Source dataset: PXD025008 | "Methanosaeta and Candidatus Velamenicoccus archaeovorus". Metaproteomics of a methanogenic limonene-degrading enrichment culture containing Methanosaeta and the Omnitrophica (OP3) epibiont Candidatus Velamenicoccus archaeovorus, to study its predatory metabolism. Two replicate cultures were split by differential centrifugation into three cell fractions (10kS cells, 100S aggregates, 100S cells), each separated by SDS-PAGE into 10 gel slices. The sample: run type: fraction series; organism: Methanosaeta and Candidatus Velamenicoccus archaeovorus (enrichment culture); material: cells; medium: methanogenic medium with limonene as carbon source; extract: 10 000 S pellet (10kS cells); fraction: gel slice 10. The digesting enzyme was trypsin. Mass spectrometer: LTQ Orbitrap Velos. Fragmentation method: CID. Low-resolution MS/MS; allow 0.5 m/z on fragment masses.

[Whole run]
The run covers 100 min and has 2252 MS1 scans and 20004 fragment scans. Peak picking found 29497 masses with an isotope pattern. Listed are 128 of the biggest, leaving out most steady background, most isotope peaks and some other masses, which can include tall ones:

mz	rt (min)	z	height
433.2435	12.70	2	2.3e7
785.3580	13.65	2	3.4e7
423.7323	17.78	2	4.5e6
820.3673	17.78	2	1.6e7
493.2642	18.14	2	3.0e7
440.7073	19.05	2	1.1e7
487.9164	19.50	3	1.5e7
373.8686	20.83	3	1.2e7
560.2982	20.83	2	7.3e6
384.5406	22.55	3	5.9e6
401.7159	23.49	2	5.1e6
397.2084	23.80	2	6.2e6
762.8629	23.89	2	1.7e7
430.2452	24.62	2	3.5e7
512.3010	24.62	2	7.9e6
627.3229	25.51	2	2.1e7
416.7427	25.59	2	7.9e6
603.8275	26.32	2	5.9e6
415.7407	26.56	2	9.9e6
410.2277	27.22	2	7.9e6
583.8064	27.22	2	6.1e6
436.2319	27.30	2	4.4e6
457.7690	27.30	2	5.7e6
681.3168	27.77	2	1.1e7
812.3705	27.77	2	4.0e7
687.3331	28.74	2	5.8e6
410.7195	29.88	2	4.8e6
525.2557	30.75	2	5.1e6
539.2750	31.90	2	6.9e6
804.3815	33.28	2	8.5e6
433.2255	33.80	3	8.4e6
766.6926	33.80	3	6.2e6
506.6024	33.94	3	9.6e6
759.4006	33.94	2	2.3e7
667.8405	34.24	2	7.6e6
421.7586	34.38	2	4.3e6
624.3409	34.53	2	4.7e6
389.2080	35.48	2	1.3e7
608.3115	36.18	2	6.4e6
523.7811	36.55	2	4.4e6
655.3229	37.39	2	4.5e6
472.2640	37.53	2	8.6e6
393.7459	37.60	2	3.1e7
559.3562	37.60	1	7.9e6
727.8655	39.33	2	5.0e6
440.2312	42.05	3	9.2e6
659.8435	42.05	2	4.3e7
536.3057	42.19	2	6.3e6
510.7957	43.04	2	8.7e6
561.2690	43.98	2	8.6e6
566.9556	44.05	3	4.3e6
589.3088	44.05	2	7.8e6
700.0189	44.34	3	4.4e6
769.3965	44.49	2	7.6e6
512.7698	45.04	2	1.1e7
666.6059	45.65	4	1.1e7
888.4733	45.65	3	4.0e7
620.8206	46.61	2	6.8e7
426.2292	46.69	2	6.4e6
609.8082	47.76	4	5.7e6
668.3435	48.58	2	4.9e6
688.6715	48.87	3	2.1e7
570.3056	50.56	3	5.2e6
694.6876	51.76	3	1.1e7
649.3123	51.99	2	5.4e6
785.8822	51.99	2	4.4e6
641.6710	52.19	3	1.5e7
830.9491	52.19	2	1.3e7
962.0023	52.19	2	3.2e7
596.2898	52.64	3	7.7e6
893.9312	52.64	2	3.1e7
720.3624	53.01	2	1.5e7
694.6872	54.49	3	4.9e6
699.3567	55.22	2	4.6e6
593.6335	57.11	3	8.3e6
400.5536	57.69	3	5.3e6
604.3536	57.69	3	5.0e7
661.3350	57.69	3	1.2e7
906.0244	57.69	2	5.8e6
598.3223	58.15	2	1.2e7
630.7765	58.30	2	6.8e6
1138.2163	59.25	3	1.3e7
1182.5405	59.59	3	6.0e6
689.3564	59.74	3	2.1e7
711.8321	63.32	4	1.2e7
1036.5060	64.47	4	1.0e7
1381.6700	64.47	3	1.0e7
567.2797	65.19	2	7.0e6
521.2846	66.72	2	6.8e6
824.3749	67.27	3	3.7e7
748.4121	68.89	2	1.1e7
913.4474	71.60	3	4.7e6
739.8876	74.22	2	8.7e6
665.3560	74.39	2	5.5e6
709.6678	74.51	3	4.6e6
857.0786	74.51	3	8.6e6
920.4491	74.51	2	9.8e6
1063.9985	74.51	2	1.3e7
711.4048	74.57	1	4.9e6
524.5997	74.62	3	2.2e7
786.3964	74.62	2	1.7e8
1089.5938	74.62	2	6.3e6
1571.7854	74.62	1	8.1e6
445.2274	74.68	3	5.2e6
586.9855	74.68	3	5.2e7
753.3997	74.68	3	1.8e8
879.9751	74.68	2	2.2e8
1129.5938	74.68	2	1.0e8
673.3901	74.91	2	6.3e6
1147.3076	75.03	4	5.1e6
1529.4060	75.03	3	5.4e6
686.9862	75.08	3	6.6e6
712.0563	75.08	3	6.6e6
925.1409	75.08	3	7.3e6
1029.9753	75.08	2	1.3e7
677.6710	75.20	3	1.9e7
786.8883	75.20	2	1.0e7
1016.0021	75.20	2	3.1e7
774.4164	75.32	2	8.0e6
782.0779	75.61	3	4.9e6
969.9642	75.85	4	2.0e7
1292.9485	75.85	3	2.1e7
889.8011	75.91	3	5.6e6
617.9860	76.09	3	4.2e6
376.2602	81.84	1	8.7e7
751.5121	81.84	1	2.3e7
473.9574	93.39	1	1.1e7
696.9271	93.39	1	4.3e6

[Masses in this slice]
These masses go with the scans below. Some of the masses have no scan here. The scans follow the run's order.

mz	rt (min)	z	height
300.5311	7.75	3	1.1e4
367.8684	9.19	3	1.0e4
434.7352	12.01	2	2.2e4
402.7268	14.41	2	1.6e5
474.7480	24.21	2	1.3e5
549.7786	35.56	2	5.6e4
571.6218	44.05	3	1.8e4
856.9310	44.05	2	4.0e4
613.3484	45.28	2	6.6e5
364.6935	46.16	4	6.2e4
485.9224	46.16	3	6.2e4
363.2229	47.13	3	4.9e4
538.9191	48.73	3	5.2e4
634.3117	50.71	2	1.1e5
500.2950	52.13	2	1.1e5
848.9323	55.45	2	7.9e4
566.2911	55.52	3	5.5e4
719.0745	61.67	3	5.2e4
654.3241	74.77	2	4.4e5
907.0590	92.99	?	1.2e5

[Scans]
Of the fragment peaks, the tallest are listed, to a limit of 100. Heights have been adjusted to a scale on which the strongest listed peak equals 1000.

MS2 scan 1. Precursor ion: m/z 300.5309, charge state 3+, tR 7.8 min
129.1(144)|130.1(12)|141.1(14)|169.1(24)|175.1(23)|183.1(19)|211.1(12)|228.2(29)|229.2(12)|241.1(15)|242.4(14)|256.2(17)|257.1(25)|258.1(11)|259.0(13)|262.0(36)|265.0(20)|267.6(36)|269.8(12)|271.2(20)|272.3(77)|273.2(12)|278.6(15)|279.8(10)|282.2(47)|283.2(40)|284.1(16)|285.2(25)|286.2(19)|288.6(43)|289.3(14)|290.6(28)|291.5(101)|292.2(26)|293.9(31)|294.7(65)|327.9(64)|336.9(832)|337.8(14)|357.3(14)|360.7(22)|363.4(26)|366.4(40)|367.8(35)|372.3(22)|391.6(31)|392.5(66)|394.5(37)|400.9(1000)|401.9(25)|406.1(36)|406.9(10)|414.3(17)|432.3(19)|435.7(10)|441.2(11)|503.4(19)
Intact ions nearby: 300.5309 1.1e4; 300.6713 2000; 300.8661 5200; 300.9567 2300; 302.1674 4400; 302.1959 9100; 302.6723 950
Possible sequences: unassigned

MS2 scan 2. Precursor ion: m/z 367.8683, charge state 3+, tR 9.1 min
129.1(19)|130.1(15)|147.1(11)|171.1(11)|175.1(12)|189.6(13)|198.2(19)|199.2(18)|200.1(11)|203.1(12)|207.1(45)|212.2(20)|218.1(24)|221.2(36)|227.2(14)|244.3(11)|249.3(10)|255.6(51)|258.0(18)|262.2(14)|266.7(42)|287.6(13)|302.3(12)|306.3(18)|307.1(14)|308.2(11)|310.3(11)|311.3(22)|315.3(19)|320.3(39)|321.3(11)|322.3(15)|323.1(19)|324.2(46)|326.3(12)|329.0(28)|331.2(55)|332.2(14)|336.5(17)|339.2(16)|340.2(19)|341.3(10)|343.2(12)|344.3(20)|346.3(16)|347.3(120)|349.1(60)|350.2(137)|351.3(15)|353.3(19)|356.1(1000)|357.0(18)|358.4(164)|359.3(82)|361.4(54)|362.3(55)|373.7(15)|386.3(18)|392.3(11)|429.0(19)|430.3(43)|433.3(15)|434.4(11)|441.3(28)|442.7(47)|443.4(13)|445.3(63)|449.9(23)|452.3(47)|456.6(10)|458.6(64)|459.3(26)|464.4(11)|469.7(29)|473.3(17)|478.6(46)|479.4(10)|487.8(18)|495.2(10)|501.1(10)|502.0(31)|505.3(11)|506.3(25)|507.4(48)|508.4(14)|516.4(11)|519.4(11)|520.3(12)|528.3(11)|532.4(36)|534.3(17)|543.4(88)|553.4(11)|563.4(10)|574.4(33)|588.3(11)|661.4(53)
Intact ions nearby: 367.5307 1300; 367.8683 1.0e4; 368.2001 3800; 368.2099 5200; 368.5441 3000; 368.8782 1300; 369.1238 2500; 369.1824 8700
Possible sequences:
1. KNPTSENIAK (99%)
Identified fragments:
* 218.1 = y2
* 430.3 = y8++
* 441.3 = b4
* 445.3 = y4
* 574.4 = y5
* 661.4 = y6

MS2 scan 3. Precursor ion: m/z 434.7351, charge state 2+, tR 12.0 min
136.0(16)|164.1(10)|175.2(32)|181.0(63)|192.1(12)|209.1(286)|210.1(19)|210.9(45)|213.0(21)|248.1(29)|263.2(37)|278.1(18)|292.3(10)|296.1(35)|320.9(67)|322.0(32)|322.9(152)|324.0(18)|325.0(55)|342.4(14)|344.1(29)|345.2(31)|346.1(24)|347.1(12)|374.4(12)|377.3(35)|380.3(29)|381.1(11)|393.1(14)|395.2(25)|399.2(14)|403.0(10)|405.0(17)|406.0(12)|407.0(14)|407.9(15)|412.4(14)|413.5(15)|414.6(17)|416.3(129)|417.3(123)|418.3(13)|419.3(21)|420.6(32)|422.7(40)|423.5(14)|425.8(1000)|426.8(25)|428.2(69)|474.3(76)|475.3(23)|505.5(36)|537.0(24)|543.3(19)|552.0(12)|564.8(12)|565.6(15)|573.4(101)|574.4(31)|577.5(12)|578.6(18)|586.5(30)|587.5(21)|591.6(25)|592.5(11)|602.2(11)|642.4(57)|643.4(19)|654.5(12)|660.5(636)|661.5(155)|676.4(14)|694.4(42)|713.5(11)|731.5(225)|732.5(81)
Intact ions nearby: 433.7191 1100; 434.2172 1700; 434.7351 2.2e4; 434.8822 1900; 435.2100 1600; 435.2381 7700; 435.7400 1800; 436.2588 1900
Possible sequences:
1. HASVGLER (99%)
Identified fragments:
* 175.2 = y1
* 209.1 = b2
* 377.3 = b4-H2O
* 395.2 = b4
* 417.3 = y3
* 418.3 = y3 13C
* 425.8 = precursor-H2O++
* 474.3 = y4
* 475.3 = y4 13C
* 573.4 = y5
* 574.4 = y5 13C
* 642.4 = y6-H2O
* 660.5 = y6
* 661.5 = y6 13C
* 694.4 = b7
* 731.5 = y7
* 732.5 = y7 13C

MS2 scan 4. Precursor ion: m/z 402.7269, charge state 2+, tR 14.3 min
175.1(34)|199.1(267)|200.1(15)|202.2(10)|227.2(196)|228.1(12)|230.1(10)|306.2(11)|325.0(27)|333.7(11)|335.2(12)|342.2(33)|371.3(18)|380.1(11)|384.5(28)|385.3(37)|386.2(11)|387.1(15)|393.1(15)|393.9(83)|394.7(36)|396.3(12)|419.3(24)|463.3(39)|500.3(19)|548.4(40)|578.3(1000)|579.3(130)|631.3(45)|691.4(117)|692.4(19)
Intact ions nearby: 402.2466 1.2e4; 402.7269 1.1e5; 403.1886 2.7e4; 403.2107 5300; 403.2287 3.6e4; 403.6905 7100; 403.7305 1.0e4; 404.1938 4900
Possible sequences:
1. LLDQSTK (99%)
Identified fragments:
* 199.1 = a2
* 227.2 = b2
* 335.2 = y3
* 342.2 = b3
* 393.9 = precursor-H2O++
* 463.3 = y4
* 578.3 = y5
* 579.3 = y5 13C
* 691.4 = y6
* 692.4 = y6 13C

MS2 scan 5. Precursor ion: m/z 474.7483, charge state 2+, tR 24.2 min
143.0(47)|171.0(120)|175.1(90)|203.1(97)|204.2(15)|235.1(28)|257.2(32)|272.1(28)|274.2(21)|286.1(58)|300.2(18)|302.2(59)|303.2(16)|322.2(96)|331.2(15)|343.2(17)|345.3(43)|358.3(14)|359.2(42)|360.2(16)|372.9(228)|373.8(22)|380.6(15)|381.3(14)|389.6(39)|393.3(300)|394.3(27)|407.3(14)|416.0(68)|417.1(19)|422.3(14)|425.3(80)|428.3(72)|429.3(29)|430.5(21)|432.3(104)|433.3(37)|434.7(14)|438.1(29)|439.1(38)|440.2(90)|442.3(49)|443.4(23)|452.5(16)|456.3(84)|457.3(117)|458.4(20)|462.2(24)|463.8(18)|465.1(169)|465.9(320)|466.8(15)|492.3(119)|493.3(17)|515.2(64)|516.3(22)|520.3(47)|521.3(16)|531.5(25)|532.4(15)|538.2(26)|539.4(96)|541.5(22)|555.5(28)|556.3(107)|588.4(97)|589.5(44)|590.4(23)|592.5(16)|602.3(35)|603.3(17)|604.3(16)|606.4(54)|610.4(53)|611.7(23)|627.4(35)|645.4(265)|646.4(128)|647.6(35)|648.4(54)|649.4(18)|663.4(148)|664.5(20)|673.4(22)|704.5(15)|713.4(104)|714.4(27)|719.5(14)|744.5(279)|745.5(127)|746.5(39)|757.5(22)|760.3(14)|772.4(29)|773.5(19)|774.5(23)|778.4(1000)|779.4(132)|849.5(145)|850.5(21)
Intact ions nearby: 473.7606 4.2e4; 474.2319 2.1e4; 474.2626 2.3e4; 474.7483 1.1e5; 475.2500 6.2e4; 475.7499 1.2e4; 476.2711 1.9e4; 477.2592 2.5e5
Possible sequences:
1. VADGNVAFR (99%)
Identified fragments:
* 171.0 = b2
* 175.1 = y1
* 286.1 = b3
* 322.2 = y2
* 393.3 = y3
* 394.3 = y3 13C
* 440.2 = b5-NH3
* 457.3 = b5
* 458.4 = b5 13C
* 465.9 = precursor-H2O++
* 492.3 = y4
* 493.3 = y4 13C
* 538.2 = b6-H2O
* 539.4 = b6-NH3
* 556.3 = b6
* 588.4 = y5-H2O
* 589.5 = y5-H2O 13C
* 606.4 = y5
* 610.4 = b7-NH3
* 627.4 = b7
* 645.4 = y6-H2O
* 646.4 = y6-H2O 13C
* 663.4 = y6
* 664.5 = y6 13C
* 757.5 = b8-NH3
* 774.5 = b8
* 778.4 = y7
* 779.4 = y7 13C
* 849.5 = y8
* 850.5 = y8 13C

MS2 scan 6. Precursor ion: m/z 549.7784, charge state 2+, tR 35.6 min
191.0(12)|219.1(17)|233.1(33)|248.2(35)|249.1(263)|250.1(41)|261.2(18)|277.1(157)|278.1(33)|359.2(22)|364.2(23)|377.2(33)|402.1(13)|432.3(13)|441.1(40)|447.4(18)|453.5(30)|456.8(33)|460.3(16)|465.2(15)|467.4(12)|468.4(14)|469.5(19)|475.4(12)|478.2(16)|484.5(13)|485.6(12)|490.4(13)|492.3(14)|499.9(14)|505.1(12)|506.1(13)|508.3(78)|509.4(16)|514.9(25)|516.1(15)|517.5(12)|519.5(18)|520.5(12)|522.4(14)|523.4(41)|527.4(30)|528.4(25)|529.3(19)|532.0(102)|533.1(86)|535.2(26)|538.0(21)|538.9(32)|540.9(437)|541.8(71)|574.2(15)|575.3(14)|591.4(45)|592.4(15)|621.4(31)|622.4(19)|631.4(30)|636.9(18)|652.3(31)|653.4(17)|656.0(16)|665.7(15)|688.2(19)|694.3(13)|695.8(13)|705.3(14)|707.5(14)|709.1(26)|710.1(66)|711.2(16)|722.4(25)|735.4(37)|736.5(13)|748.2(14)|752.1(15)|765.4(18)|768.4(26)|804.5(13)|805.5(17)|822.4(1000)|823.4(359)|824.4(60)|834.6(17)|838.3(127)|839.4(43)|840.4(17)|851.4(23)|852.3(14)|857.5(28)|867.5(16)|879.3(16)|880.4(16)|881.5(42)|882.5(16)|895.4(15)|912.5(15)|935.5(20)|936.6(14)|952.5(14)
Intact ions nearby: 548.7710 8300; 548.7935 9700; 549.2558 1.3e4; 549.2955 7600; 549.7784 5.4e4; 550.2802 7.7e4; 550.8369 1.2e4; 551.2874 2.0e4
Possible sequences:
1. YISNLMETK (99%)
Identified fragments:
* 248.2 = y2
* 249.1 = a2
* 277.1 = b2
* 364.2 = b3
* 377.2 = y3
* 508.3 = y4
* 509.4 = y4 13C
* 540.9 = precursor-H2O++
* 591.4 = b5
* 592.4 = b5 13C
* 621.4 = y5
* 722.4 = b6
* 735.4 = y6
* 736.5 = y6 13C
* 822.4 = y7
* 823.4 = y7 13C
* 851.4 = b7
* 852.3 = b7 13C

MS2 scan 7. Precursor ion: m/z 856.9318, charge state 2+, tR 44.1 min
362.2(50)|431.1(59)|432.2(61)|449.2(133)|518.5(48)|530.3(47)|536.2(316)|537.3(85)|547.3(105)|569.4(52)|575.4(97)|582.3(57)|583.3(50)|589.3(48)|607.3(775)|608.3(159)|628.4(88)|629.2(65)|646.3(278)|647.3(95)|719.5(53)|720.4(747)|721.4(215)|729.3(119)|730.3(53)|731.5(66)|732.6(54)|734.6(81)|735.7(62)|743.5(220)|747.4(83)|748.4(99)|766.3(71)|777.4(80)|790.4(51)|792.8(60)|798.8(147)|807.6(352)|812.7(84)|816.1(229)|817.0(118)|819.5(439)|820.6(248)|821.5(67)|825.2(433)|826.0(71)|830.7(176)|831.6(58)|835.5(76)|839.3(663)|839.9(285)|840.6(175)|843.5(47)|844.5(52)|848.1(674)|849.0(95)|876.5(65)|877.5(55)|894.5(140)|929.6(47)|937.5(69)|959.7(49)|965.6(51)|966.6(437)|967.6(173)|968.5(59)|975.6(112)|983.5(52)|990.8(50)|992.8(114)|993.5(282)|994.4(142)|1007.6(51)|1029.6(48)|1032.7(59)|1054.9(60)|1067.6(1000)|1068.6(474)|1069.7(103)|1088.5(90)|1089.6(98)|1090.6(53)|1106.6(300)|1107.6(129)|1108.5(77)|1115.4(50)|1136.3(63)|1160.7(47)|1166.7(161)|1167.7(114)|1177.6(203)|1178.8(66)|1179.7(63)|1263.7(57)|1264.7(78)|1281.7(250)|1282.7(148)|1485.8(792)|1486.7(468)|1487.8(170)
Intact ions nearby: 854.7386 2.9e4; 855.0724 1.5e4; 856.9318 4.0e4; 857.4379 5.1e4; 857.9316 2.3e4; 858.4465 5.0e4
Possible sequences:
1. VQGM[Oxidation]DVTFVIASSSQK (99%)
Identified fragments:
* 362.2 = y3
* 449.2 = y4
* 530.3 = b5-NH3
* 536.2 = y5
* 537.3 = y5 13C
* 547.3 = b5
* 589.3 = y6-H2O
* 607.3 = y6
* 608.3 = y6 13C
* 628.4 = b6-H2O
* 646.3 = b6
* 647.3 = b6 13C
* 720.4 = y7
* 721.4 = y7 13C
* 729.3 = b7-H2O
* 743.5 = y14++
* 747.4 = b7
* 807.6 = y15++
* 819.5 = y8
* 820.6 = y8 13C
* 848.1 = precursor-H2O++
* 876.5 = b8-H2O
* 894.5 = b8
* 966.6 = y9
* 967.6 = y9 13C
* 975.6 = b9-H2O
* 993.5 = b9
* 994.4 = b9 13C
* 1067.6 = y10
* 1068.6 = y10 13C
* 1088.5 = b10-H2O
* 1089.6 = b10-NH3
* 1090.6 = b10-NH3 13C
* 1106.6 = b10
* 1107.6 = b10 13C
* 1166.7 = y11
* 1167.7 = y11 13C
* 1177.6 = b11
* 1178.8 = b11 13C
* 1263.7 = y12-H2O
* 1281.7 = y12
* 1282.7 = y12 13C
* 1485.8 = y14
* 1486.7 = y14 13C

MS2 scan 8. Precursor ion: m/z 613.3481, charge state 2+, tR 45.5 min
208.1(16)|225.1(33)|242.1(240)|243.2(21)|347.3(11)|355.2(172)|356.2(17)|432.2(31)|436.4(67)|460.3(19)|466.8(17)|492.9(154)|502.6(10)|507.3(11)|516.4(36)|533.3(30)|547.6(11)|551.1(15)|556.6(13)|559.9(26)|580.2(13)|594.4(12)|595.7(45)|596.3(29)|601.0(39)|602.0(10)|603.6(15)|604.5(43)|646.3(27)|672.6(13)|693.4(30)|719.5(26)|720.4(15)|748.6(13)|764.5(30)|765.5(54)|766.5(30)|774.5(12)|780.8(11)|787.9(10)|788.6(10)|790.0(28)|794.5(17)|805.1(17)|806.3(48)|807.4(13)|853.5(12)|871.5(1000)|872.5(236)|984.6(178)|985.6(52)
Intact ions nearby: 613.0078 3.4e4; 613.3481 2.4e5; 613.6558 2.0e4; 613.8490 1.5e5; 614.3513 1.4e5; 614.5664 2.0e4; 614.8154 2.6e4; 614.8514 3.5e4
Possible sequences:
1. LQIPQLTQER (99%)
Identified fragments:
* 225.1 = b2-NH3
* 242.1 = b2
* 355.2 = b3
* 356.2 = b3 13C
* 432.2 = y3
* 436.4 = y7++
* 492.9 = y8++
* 533.3 = y4
* 604.5 = precursor-H2O++
* 646.3 = y5
* 693.4 = b6
* 871.5 = y7
* 872.5 = y7 13C
* 984.6 = y8
* 985.6 = y8 13C

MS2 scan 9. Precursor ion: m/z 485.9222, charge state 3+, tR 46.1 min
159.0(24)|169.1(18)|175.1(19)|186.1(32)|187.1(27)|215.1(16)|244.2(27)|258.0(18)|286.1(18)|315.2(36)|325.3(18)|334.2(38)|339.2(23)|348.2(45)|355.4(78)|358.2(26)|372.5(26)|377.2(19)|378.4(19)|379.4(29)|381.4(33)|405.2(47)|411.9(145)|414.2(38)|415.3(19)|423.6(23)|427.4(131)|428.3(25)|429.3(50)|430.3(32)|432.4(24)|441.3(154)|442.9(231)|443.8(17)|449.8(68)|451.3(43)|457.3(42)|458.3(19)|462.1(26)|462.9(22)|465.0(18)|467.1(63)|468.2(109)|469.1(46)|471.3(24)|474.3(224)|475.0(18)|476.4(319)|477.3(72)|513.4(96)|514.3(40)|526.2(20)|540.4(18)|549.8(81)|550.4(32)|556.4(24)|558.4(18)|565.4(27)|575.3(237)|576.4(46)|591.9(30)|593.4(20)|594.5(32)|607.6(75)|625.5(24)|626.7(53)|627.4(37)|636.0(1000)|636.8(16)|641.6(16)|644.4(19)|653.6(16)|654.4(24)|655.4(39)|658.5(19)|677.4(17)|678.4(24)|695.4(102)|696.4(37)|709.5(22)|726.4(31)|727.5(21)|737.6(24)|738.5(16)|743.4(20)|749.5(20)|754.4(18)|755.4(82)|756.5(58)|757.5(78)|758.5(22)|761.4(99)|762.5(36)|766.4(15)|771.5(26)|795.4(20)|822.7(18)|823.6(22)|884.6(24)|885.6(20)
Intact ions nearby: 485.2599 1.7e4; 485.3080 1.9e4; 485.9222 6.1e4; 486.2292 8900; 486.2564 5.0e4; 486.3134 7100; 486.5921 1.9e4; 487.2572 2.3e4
Possible sequences:
1. GKGDLSHWVAMVR (99%)
Identified fragments:
* 159.0 = immonium W
* 186.1 = b2
* 348.2 = b7++
* 358.2 = b4
* 405.2 = y3
* 441.3 = b8++
* 471.3 = b5
* 476.4 = y4
* 477.3 = y4 13C
* 549.8 = y9++
* 575.3 = y5
* 576.4 = y5 13C
* 636.0 = y11++
* 695.4 = b7
* 696.4 = b7 13C
* 761.4 = y6
* 762.5 = y6 13C

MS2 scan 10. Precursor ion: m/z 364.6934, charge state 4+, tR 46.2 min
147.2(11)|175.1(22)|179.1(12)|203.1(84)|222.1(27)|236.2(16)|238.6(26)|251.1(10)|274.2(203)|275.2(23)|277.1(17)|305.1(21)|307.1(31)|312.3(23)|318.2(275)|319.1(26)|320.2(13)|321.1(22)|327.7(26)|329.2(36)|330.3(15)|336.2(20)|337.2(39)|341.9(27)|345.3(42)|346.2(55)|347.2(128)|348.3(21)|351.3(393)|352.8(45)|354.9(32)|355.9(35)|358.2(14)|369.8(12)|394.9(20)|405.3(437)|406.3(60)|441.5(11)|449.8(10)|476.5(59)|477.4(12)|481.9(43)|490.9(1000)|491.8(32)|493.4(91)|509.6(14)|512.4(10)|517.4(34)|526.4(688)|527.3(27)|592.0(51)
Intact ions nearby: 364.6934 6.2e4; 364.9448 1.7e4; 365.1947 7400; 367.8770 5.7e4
Possible sequences:
1. GKGDLSHWVAMVR (99%)
Identified fragments:
* 175.1 = y1
* 203.1 = y3++
* 274.2 = y2
* 351.3 = b10+++
* 405.3 = y3
* 406.3 = y3 13C
* 490.9 = b9++
* 493.4 = y8++
* 526.4 = b10++
* 592.0 = b11++

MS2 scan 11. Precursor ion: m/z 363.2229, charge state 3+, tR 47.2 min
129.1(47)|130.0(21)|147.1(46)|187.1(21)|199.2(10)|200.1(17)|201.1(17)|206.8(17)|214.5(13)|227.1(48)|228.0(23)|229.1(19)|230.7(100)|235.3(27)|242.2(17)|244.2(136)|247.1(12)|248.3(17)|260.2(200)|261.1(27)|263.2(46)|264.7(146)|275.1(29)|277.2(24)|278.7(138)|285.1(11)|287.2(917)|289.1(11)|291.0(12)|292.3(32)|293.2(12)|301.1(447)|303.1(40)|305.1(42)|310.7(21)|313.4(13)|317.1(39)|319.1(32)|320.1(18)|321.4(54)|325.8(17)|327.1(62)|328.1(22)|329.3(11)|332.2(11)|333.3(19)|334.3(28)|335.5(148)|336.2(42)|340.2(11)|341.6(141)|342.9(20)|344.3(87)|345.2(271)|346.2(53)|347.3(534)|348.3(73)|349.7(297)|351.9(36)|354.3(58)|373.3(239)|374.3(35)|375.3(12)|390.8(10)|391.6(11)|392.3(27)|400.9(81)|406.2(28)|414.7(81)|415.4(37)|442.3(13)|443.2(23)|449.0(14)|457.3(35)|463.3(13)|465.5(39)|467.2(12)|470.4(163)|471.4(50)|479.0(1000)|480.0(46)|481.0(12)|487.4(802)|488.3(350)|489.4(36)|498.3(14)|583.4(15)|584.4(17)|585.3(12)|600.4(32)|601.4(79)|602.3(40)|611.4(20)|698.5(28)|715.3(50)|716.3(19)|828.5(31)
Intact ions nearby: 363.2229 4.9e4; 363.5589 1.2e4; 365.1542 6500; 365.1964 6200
Possible sequences:
1. MKDILNIIK (99%)
Identified fragments:
* 129.1 = y1-H2O
* 147.1 = y1
* 244.2 = y4++
* 260.2 = b2 or y2
* 301.1 = b5++ or y5++
* 347.3 = a3
* 373.3 = y3
* 374.3 = y3 13C
* 414.7 = b7++ or y7++
* 479.0 = y8++
* 487.4 = y4
* 600.4 = y5
* 601.4 = b5
* 602.3 = b5 13C
* 715.3 = b6
* 716.3 = b6 13C

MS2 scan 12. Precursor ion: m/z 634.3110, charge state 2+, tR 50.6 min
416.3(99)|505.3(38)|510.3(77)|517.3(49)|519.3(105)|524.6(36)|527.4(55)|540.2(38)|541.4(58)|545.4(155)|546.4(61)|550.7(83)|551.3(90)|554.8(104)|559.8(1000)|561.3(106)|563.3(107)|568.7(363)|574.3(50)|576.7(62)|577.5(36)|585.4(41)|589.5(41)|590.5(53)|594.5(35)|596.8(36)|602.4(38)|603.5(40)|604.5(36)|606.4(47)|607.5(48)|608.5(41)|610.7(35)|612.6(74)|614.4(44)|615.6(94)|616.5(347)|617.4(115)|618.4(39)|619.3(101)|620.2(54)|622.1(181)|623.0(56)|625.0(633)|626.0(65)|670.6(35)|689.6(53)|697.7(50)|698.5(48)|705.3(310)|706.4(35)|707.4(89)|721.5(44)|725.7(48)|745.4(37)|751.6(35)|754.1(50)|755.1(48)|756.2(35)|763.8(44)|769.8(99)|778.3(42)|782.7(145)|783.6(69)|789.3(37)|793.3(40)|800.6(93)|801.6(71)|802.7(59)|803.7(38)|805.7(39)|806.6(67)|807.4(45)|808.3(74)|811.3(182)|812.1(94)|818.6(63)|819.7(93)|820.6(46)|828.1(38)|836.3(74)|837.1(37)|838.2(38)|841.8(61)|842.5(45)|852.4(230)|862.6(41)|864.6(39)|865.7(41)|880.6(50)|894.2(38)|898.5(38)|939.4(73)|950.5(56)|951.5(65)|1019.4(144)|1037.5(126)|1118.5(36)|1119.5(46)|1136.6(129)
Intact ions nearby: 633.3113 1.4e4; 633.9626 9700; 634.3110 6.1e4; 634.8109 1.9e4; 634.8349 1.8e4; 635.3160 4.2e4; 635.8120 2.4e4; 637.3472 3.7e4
Possible sequences:
1. TINSFGSENSVL (99%)
Identified fragments:
* 416.3 = b4
* 545.4 = b5-H2O
* 561.3 = y5
* 563.3 = b5
* 625.0 = precursor-H2O++
* 705.3 = y7
* 706.4 = y7 13C
* 707.4 = b7
* 836.3 = b8
* 837.1 = b8 13C
* 852.4 = y8
* 939.4 = y9
* 950.5 = b9
* 1019.4 = b10-H2O
* 1037.5 = b10
* 1118.5 = b11-H2O
* 1136.6 = b11

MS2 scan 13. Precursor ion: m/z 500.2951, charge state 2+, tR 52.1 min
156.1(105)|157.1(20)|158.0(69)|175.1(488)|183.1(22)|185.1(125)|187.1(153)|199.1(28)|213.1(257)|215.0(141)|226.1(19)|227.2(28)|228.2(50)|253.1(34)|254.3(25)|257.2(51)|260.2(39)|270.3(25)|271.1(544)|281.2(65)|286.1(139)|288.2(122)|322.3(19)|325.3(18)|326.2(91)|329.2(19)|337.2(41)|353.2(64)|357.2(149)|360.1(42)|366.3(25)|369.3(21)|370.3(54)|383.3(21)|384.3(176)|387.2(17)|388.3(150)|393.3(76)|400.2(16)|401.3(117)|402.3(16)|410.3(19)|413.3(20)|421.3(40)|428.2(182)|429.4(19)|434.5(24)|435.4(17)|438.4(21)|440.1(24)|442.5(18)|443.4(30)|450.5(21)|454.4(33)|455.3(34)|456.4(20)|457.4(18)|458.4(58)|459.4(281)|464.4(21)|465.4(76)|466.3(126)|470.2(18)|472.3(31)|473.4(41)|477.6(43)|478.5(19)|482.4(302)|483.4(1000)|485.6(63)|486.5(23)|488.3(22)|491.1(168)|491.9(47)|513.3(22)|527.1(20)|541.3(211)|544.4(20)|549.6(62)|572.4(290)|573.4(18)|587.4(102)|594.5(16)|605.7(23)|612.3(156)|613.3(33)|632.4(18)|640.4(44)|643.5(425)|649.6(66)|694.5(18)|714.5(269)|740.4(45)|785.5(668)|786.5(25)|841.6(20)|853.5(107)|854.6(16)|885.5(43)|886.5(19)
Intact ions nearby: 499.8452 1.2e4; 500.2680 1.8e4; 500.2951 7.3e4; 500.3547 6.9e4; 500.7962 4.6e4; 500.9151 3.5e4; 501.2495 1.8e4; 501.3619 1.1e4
Possible sequences:
1. DVAAALAQLK (99%)
Identified fragments:
* 187.1 = a2
* 215.0 = b2
* 260.2 = y2
* 286.1 = b3
* 357.2 = b4
* 370.3 = y3-H2O
* 388.3 = y3
* 428.2 = b5
* 429.4 = b5 13C
* 459.4 = y4
* 513.3 = a6
* 541.3 = b6
* 572.4 = y5
* 573.4 = y5 13C
* 612.3 = b7
* 613.3 = b7 13C
* 643.5 = y6
* 714.5 = y7
* 740.4 = b8
* 785.5 = y8
* 786.5 = y8 13C
* 853.5 = b9
* 854.6 = b9 13C

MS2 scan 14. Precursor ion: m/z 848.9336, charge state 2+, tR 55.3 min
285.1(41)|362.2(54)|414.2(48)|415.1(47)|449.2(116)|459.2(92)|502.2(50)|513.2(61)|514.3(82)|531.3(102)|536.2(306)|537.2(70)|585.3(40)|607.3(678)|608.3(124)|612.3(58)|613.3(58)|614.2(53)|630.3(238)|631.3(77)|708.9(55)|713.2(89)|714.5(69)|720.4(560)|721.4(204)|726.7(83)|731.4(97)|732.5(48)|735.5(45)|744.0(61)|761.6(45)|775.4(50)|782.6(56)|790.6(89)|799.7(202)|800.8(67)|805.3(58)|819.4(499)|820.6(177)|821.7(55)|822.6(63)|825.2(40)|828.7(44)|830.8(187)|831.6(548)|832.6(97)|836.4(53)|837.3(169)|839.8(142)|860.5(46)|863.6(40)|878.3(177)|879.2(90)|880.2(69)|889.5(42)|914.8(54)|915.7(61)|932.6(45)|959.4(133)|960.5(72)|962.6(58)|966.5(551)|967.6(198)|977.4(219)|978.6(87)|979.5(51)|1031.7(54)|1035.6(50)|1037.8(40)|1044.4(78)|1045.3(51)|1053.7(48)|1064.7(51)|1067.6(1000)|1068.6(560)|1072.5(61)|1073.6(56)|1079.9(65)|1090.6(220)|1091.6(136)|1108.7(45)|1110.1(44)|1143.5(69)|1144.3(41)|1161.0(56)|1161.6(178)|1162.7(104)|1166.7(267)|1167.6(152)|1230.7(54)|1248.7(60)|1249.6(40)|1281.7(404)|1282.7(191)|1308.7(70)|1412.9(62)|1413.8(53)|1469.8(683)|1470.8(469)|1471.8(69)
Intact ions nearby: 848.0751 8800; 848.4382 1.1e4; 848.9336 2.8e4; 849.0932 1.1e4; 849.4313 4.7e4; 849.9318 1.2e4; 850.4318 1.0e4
Against scan 7, this peptide measures about 16.00 Da lighter. The peaks in common include scan 7's y5, y6, y7, y8, y9, y10, y11 and y12. Moved by the same mass: scan 7's b5 to 531.3, b6 to 630.3, b7 to 731.4, b9 to 977.4, b10 to 1090.6.
Possible sequences:
1. VQGMDVTFVIASSSQK (99%)
Identified fragments:
* 285.1 = b3
* 362.2 = y3
* 449.2 = y4
* 513.2 = b5-H2O
* 514.3 = b5-NH3
* 531.3 = b5
* 536.2 = y5
* 537.2 = y5 13C
* 607.3 = y6
* 608.3 = y6 13C
* 612.3 = b6-H2O
* 613.3 = b6-NH3
* 630.3 = b6
* 631.3 = b6 13C
* 713.2 = b7-H2O
* 720.4 = y7
* 721.4 = y7 13C
* 731.4 = b7
* 732.5 = b7 13C
* 735.5 = y14++
* 790.6 = y15-H2O++
* 799.7 = y15++
* 819.4 = y8
* 820.6 = y8 13C
* 839.8 = precursor-H2O++
* 860.5 = b8-H2O
* 966.5 = y9
* 967.6 = y9 13C
* 977.4 = b9
* 978.6 = b9 13C
* 1067.6 = y10
* 1068.6 = y10 13C
* 1072.5 = b10-H2O
* 1090.6 = b10
* 1091.6 = b10 13C
* 1161.6 = b11
* 1162.7 = b11 13C
* 1166.7 = y11
* 1167.6 = y11 13C
* 1230.7 = b12-H2O
* 1248.7 = b12
* 1249.6 = b12 13C
* 1281.7 = y12
* 1282.7 = y12 13C
* 1412.9 = y13
* 1413.8 = y13 13C
* 1469.8 = y14
* 1470.8 = y14 13C

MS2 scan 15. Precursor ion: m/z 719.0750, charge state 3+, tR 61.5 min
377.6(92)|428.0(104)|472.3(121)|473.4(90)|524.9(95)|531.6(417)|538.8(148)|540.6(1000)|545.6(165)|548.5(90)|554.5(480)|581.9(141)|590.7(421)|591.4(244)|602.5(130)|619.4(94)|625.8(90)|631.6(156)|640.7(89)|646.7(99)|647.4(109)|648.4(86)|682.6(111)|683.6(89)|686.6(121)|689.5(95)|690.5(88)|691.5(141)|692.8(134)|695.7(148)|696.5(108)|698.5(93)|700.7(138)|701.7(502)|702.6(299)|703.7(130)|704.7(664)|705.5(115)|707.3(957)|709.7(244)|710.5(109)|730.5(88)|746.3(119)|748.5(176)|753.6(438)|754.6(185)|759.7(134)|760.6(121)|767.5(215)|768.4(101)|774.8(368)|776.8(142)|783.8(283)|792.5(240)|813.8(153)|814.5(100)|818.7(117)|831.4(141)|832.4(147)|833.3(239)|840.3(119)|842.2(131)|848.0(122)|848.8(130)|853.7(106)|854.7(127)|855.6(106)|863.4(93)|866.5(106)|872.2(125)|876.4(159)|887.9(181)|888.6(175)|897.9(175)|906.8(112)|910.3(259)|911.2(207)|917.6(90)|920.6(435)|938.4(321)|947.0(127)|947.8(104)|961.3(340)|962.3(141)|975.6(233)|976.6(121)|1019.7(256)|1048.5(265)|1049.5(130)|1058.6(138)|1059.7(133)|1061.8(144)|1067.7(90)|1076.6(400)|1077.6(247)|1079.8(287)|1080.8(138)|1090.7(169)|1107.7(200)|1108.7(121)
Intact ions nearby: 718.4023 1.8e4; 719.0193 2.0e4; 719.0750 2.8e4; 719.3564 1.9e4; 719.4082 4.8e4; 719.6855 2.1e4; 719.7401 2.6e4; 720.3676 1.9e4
Possible sequences:
1. VYVDIGTQVTPQTPVVLAVR (99%)
Identified fragments:
* 540.6 = y10++
* 590.7 = y11++
* 647.4 = b6
* 704.7 = y13++
* 730.5 = b7-H2O
* 748.5 = b7
* 753.6 = y7
* 754.6 = y7 13C
* 840.3 = y16++
* 854.7 = y8
* 975.6 = b9
* 976.6 = b9 13C
* 1076.6 = b10
* 1077.6 = b10 13C
* 1079.8 = y10
* 1080.8 = y10 13C

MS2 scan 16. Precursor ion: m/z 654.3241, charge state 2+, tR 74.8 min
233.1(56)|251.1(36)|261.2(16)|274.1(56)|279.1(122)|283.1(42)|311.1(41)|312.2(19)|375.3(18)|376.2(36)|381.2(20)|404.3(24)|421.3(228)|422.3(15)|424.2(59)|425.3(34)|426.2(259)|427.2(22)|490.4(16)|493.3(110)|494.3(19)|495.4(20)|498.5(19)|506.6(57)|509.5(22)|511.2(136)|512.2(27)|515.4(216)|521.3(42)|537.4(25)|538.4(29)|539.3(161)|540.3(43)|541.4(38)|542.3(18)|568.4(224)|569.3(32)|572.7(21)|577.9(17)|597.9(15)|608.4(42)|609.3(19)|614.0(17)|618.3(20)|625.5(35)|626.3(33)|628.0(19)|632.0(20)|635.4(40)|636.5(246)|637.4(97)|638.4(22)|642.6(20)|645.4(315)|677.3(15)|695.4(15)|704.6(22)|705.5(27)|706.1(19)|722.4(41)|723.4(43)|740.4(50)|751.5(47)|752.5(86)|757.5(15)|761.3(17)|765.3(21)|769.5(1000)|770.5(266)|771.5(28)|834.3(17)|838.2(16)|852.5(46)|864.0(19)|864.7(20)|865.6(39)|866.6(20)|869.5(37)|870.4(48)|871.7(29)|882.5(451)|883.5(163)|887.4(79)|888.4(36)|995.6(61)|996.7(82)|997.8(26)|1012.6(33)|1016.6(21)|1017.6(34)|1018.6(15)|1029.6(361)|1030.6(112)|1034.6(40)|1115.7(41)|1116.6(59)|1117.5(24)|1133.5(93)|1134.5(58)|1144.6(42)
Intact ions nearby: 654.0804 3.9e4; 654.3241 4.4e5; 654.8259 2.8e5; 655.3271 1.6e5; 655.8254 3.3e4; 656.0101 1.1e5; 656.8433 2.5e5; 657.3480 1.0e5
Possible sequences: no peptide assigned

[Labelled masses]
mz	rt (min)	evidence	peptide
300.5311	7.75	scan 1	not assigned
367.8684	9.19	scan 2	KNPTSENIAK
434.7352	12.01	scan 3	HASVGLER
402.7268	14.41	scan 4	LLDQSTK
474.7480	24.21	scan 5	VADGNVAFR
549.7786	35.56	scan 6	YISNLMETK
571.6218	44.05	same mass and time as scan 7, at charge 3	VQGM[Oxidation]DVTFVIASSSQK
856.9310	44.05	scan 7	VQGM[Oxidation]DVTFVIASSSQK
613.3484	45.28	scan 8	LQIPQLTQER
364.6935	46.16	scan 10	GKGDLSHWVAMVR
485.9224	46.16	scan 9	GKGDLSHWVAMVR
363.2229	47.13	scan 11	MKDILNIIK
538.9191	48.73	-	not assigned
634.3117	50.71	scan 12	TINSFGSENSVL
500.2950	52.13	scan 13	DVAAALAQLK
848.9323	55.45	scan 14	VQGMDVTFVIASSSQK
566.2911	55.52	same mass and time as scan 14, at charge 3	VQGMDVTFVIASSSQK
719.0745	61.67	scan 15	VYVDIGTQVTPQTPVVLAVR
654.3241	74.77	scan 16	not assigned
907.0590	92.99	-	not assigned